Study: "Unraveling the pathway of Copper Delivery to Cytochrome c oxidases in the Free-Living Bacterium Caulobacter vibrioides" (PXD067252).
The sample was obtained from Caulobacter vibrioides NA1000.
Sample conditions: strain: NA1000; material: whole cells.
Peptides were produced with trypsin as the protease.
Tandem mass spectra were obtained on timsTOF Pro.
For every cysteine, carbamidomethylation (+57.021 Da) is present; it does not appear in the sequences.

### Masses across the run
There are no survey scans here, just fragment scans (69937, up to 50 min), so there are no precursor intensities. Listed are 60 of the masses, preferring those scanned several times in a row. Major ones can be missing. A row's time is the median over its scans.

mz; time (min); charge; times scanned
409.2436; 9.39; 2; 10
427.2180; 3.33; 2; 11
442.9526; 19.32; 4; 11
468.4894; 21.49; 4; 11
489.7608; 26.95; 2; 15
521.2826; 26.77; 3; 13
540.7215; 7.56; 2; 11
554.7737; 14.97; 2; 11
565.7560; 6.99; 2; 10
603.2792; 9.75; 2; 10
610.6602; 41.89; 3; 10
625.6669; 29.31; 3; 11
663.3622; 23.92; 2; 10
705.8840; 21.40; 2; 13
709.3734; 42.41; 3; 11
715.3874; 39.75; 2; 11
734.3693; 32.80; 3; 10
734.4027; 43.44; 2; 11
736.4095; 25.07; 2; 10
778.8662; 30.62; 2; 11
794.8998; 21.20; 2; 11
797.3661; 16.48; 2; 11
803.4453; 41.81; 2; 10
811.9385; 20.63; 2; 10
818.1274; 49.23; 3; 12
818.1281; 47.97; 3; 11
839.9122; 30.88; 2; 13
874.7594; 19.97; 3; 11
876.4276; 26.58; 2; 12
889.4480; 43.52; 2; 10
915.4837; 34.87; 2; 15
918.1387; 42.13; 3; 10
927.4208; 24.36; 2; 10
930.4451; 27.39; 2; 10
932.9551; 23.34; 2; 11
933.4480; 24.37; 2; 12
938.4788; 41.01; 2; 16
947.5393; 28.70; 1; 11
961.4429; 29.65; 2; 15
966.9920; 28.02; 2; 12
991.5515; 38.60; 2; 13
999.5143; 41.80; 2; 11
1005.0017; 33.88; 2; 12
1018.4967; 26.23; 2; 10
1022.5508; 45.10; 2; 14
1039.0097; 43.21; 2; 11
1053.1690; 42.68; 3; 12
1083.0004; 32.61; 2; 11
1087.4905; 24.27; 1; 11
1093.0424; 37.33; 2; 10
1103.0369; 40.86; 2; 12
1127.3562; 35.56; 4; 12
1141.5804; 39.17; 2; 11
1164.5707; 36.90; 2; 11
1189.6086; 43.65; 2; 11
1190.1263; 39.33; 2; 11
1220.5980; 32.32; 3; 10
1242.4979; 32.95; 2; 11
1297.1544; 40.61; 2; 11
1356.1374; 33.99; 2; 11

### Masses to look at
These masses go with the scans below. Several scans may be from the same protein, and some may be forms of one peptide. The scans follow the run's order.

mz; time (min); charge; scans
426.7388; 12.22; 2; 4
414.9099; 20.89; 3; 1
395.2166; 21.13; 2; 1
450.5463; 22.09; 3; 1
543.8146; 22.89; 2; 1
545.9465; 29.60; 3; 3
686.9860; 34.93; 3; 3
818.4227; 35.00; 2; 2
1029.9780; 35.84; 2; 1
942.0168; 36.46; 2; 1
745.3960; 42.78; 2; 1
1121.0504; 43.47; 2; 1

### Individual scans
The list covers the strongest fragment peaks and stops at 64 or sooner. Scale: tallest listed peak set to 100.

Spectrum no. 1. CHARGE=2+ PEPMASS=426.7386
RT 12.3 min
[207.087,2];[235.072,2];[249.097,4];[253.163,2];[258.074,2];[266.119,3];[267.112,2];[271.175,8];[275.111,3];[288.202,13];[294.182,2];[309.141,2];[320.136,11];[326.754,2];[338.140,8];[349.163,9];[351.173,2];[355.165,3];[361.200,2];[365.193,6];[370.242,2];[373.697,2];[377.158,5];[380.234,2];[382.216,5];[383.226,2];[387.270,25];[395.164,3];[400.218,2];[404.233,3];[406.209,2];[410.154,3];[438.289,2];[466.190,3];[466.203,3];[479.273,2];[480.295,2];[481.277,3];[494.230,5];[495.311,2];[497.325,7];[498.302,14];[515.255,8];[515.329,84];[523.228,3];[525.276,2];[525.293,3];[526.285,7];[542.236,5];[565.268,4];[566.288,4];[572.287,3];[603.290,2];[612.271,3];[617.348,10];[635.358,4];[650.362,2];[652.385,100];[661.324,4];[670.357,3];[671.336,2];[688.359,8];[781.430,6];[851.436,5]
Hits:
- AEHQVLR, probability 0.99
From: histidine kinase (CCNA_01352, A0A0H3C728)
Explained peaks: 271.175 y2-NH3, 288.202 y2, 320.136 b3-H2O, 365.193 HQV internal, 370.242 y3-NH3, 377.158 EHQ-H2O internal, 382.216 y6-H2O 2+, 387.270 y3, 395.164 EHQ internal, 466.203 b4, 498.302 y4-NH3, 515.329 y4, 565.268 b5, 635.358 y5-NH3, 652.385 y5, 661.324 b6-NH3, 781.430 y6

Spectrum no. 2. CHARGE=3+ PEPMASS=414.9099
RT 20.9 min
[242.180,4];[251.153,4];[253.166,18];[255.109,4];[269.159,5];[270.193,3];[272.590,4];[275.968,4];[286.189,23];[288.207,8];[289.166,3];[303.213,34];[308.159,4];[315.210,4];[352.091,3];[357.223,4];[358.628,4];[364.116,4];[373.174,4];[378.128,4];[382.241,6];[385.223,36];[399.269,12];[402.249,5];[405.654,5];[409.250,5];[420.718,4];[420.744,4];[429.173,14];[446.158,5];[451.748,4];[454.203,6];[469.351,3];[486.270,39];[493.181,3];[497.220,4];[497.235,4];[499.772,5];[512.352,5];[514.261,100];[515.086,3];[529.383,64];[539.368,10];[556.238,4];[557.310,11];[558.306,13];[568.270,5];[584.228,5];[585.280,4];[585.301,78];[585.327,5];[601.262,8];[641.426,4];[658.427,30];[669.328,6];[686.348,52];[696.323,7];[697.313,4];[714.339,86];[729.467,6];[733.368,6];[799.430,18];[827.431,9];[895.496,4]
Hits:
- IRDEAEILKR, probability 0.99
From: histidine kinase (CCNA_01352, A0A0H3C728)
Explained peaks: 253.166 b2-NH3, 270.193 b2, 286.189 y2-NH3, 303.213 y2, 357.223 a3, 385.223 b3, 399.269 y3-NH3, 420.744 y7-H2O 2+, 486.270 a4, 497.235 b4-NH3, 512.352 y4-NH3, 514.261 b4, 529.383 y4, 568.270 b5-NH3, 585.301 b5, 658.427 y5, 686.348 a6, 696.323 b6-H2O, 697.313 b6-NH3, 714.339 b6, 729.467 y6, 799.430 a7, 827.431 b7

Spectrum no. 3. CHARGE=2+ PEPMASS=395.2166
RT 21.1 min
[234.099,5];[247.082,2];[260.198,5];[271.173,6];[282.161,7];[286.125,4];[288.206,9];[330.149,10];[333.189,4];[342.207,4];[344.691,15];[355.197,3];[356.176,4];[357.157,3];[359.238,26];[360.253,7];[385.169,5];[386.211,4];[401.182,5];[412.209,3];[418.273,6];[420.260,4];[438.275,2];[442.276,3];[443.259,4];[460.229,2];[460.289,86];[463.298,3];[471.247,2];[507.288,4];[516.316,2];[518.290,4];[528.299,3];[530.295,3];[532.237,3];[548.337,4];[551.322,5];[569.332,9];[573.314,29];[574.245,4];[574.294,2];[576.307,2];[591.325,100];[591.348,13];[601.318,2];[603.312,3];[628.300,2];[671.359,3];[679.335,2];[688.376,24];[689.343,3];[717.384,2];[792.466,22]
Hits:
- TPMTAIR, probability 0.99
From: histidine kinase (CCNA_01352, A0A0H3C728)
Explained peaks: 271.173 y2-NH3, 288.206 y2, 330.149 b3, 342.207 y3-NH3, 344.691 y6 2+, 359.238 y3, 386.211 precursor-H2O 2+, 401.182 PMTA internal, 442.276 y4-H2O, 443.259 y4-NH3, 460.289 y4, 573.314 y5-H2O, 574.294 y5-NH3, 591.325 y5, 671.359 y6-NH3, 688.376 y6

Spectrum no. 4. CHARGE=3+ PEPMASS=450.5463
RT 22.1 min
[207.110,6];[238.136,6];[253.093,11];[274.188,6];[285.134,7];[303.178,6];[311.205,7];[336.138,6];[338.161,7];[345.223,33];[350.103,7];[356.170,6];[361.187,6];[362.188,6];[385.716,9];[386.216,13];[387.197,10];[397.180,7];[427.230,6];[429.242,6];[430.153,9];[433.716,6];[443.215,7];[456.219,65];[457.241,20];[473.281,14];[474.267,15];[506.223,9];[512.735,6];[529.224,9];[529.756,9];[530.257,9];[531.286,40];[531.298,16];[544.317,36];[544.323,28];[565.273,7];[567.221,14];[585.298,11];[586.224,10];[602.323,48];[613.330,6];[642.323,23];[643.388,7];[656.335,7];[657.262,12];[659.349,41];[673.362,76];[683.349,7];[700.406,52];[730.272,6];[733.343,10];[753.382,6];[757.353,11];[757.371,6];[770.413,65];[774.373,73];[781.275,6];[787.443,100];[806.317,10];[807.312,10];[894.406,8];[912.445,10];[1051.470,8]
Hits:
- GYAFHDDAQVAR, probability 0.99
From: Endodeoxyribonuclease RusA (rusA, A0A0H3C8F8)
Explained peaks: 345.223 y3, 356.170 AFH internal, 456.219 y8 2+, 473.281 y4, 529.756 y9 2+, 530.257 y9 2+ isotope, 544.323 y5, 565.273 y10 2+, 642.323 y6-NH3, 659.349 y6, 757.353 y7-NH3, 774.373 y7, 806.317 b7, 894.406 y8-NH3
Probable second peptide in the scan: MPAAGLADR (2+), giving 474.267 y4, 531.286 y5, 602.323 y6, 673.362 y7, 770.413 y8

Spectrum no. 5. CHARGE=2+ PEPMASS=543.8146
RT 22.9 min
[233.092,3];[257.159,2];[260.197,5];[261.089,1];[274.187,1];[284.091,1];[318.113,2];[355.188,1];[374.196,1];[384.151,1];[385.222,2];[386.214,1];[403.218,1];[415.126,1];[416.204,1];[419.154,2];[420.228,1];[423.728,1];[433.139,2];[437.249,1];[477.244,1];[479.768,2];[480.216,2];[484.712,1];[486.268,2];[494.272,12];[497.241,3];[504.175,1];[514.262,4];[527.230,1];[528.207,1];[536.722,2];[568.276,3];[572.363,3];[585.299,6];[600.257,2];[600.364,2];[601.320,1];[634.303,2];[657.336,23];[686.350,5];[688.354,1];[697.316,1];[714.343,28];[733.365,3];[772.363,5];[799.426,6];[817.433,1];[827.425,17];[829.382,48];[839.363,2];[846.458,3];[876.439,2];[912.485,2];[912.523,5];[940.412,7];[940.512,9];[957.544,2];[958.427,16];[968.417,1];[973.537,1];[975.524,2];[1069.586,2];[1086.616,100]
Compared with scan 2, the neutral mass is about 156.09 Da lighter. Shared peaks include that scan's b3, b4, b5, b6 and b7.
Hits:
- IRDEAEILK, probability 0.90
From: histidine kinase (CCNA_01352, A0A0H3C728)
Explained peaks: 260.197 y2, 385.222 b3, 486.268 a4, 497.241 b4-NH3, 514.262 b4, 568.276 b5-NH3, 585.299 b5, 686.350 a6, 697.316 b6-NH3, 714.343 b6, 799.426 y7-H2O, 817.433 y7, 827.425 b7, 940.512 b8, 973.537 y8, 1086.616 precursor

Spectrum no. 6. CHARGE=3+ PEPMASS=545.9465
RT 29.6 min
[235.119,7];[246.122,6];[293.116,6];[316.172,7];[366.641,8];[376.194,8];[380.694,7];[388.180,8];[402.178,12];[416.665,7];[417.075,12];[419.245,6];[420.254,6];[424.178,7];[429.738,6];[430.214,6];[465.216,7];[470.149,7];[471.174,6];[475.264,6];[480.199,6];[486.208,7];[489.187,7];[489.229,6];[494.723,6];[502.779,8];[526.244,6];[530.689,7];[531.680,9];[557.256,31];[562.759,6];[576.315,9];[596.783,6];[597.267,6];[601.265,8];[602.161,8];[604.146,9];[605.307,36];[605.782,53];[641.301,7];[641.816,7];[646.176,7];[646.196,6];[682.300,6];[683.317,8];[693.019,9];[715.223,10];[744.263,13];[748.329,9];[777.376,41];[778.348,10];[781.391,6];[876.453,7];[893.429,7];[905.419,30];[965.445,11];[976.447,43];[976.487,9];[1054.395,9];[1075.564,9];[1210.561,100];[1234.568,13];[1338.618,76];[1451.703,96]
Hits:
- ALIGAPHAQGDGEMLR, probability 0.99
From: histidine kinase (CCNA_01352, A0A0H3C728)
Explained peaks: 235.119 PH internal, 419.245 y3, 557.256 y10 2+, 596.783 y11-H2O 2+, 597.267 y11-NH3 2+, 605.307 y5, 605.782 y11 2+, 641.301 y12 2+, 905.419 y8, 976.447 y9, 1210.561 y11, 1338.618 y13, 1451.703 y14

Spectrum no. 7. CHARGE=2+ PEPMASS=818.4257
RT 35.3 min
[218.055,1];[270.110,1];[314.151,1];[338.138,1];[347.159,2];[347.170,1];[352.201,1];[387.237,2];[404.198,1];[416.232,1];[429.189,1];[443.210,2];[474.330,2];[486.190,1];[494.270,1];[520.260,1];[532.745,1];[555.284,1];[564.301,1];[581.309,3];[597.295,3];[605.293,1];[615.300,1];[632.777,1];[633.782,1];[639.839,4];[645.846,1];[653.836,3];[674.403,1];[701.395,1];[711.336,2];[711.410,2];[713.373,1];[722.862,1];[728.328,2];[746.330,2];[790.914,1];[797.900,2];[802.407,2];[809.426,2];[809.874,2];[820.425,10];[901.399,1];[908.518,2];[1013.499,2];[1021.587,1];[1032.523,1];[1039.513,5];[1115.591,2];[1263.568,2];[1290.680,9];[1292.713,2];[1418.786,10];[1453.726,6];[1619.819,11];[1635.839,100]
Hits:
- GCKPGDLYAEATLLK, probability 0.99
From: PaaI thioesterase family protein (CCNA_03679, A0A0H3CC74)
Explained peaks: 218.055 b2, 443.210 b4, 474.330 y4, 645.846 y12 2+, 674.403 y6, 701.395 y13-NH3 2+, 728.328 b7, 809.426 precursor-H2O 2+, 908.518 y8, 1021.587 y9, 1263.568 b12, 1290.680 y12, 1418.786 y13, 1635.839 precursor

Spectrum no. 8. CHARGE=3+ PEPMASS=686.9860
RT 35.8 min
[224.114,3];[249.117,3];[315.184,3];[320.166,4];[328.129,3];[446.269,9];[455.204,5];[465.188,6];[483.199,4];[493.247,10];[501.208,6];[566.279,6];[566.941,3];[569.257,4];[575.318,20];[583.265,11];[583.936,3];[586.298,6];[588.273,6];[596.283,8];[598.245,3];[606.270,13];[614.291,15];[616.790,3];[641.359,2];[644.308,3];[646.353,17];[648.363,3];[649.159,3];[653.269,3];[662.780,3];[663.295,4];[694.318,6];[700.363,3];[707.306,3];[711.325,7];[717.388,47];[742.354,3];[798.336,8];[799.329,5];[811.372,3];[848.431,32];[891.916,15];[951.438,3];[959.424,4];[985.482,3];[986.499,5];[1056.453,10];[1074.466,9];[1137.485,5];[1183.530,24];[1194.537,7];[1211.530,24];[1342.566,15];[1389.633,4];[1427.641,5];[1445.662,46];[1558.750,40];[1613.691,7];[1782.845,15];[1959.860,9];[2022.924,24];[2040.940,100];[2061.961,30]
Hits:
- EFSHLGASMNHMAAELSAR, probability 0.99
From: histidine kinase (CCNA_01352, A0A0H3C728)
Explained peaks: 446.269 y4, 483.199 b4-H2O, 493.247 y9 2+, 501.208 b4, 575.318 y5, 586.298 a5, 596.283 b5-H2O, 606.270 b11 2+, 614.291 b5, 646.353 y6, 662.780 b12-H2O 2+, 700.363 y7-NH3, 707.306 b13 2+, 717.388 y7, 742.354 b7, 798.336 b15-H2O 2+, 811.372 b8-H2O, 848.431 y8, 891.916 y17 2+, 985.482 y9, 1056.453 b10-H2O, 1074.466 b10, 1183.530 a11, 1211.530 b11, 1342.566 b12, 1427.641 y14-H2O, 1445.662 y14, 1558.750 y15, 1613.691 b15, 1782.845 y17

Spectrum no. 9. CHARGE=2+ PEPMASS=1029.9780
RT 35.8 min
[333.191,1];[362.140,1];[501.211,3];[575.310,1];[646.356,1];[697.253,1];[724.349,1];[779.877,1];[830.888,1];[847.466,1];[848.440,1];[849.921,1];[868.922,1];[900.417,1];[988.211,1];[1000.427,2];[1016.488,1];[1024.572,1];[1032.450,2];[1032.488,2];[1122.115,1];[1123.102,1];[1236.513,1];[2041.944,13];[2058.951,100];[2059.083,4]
The same neutral mass as scan 8, at another charge and at about the same time. Shared peaks include that scan's b4, y5, y6 and y8.
Hits:
- EFSHLGASMNHMAAELSAR, probability 0.90
From: histidine kinase (CCNA_01352, A0A0H3C728)
Explained peaks: 333.191 y3, 501.211 b4, 575.310 y5, 646.356 y6, 724.349 b7-H2O, 779.877 y15 2+, 848.440 y8, 2058.951 precursor

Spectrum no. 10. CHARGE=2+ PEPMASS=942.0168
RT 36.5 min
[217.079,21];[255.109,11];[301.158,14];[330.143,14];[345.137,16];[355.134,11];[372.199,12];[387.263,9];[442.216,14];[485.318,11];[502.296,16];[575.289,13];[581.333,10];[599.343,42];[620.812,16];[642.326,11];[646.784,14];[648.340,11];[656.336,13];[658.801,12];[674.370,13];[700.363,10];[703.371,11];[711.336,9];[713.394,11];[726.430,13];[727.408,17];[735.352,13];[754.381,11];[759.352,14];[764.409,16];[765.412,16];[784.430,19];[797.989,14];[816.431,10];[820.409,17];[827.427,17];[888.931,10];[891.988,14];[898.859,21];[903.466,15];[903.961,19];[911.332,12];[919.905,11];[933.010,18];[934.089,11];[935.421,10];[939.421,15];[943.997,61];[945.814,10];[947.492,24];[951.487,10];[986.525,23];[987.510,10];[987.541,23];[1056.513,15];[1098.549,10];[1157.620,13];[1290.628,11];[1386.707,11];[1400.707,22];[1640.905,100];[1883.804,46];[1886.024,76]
Hits:
- LEIKDQGIGINEADLVR, probability 0.99
From: histidine kinase (CCNA_01352, A0A0H3C728)
Explained peaks: 502.296 y4, 581.333 b5-H2O, 599.343 b5, 700.363 y13 2+, 727.408 b6, 764.409 y14 2+, 784.430 b7, 816.431 y7, 933.010 precursor-H2O 2+, 986.525 y9, 1640.905 y15

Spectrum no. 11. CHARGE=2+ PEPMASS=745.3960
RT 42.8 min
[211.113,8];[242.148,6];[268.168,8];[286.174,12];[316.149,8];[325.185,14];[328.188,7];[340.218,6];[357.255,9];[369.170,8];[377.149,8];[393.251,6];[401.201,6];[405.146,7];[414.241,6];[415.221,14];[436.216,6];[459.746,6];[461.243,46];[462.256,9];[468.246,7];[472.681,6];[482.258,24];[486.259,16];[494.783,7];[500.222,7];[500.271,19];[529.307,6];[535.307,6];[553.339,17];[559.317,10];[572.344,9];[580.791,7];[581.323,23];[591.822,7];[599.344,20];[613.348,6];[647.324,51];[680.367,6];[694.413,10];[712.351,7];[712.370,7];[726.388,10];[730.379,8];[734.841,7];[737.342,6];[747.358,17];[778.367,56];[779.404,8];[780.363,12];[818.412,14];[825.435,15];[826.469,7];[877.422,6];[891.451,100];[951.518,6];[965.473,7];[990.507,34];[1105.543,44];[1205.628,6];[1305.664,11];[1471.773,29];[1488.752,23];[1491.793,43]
Hits:
- IATVDVLMWTQGR, probability 0.99
From: PaaI thioesterase family protein (CCNA_03679, A0A0H3CC74)
Explained peaks: 268.168 b3-H2O, 286.174 b3, 316.149 TVD internal, 328.188 DVL internal, 415.221 TVDV internal, 461.243 y4, 482.258 b5-H2O, 500.271 b5, 581.323 b6-H2O, 599.344 b6, 647.324 y5, 694.413 b7-H2O, 778.367 y6, 891.451 y7, 990.507 y8, 1105.543 y9, 1305.664 y11

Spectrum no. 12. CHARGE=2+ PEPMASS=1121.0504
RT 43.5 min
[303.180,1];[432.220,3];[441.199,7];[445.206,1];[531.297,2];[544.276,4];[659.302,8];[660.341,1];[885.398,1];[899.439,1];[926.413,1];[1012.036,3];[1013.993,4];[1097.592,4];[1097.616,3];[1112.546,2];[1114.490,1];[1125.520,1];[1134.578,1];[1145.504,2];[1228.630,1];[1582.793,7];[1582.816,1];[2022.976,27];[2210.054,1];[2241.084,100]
Hits:
- AFPEVDPEQMPQVLEVEAGR, probability 0.99
From: PaaI thioesterase family protein (CCNA_03679, A0A0H3CC74)
Explained peaks: 303.180 y3, 432.220 y4, 441.199 PEVD internal, 445.206 b4, 544.276 b5, 659.302 b6, 885.398 b8, 1097.592 y10, 1112.546 precursor-NH3 2+, 1228.630 y11, 1582.793 y14, 2022.976 y18, 2241.084 precursor

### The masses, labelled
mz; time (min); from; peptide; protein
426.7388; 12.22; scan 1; AEHQVLR; histidine kinase (A0A0H3C728)
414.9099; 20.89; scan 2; IRDEAEILKR; histidine kinase (A0A0H3C728)
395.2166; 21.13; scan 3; TPMTAIR; histidine kinase (A0A0H3C728)
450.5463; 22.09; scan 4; GYAFHDDAQVAR; rusA
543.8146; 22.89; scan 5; IRDEAEILK; histidine kinase (A0A0H3C728)
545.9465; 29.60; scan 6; ALIGAPHAQGDGEMLR; histidine kinase (A0A0H3C728)
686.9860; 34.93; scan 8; EFSHLGASMNHMAAELSAR; histidine kinase (A0A0H3C728)
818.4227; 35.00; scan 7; GCKPGDLYAEATLLK; PaaI thioesterase family protein (A0A0H3CC74)
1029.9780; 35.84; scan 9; EFSHLGASMNHMAAELSAR; histidine kinase (A0A0H3C728)
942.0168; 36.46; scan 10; LEIKDQGIGINEADLVR; histidine kinase (A0A0H3C728)
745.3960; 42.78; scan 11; IATVDVLMWTQGR; PaaI thioesterase family protein (A0A0H3CC74)
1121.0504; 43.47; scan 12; AFPEVDPEQMPQVLEVEAGR; PaaI thioesterase family protein (A0A0H3CC74)

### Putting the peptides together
- Scans 1, 2, 3, 5, 6, 8, 9 and 10: 7 peptides of histidine kinase (CCNA_01352, A0A0H3C728). These scans cover residues 38-44, 72-87, 178-187, 255-273, 322-328 and 462-478 of its 543 residues.
- Scans 7, 11 and 12: 3 peptides of PaaI thioesterase family protein (CCNA_03679, A0A0H3CC74). These scans cover residues 21-40, 97-111 and 116-128 of its 142 residues.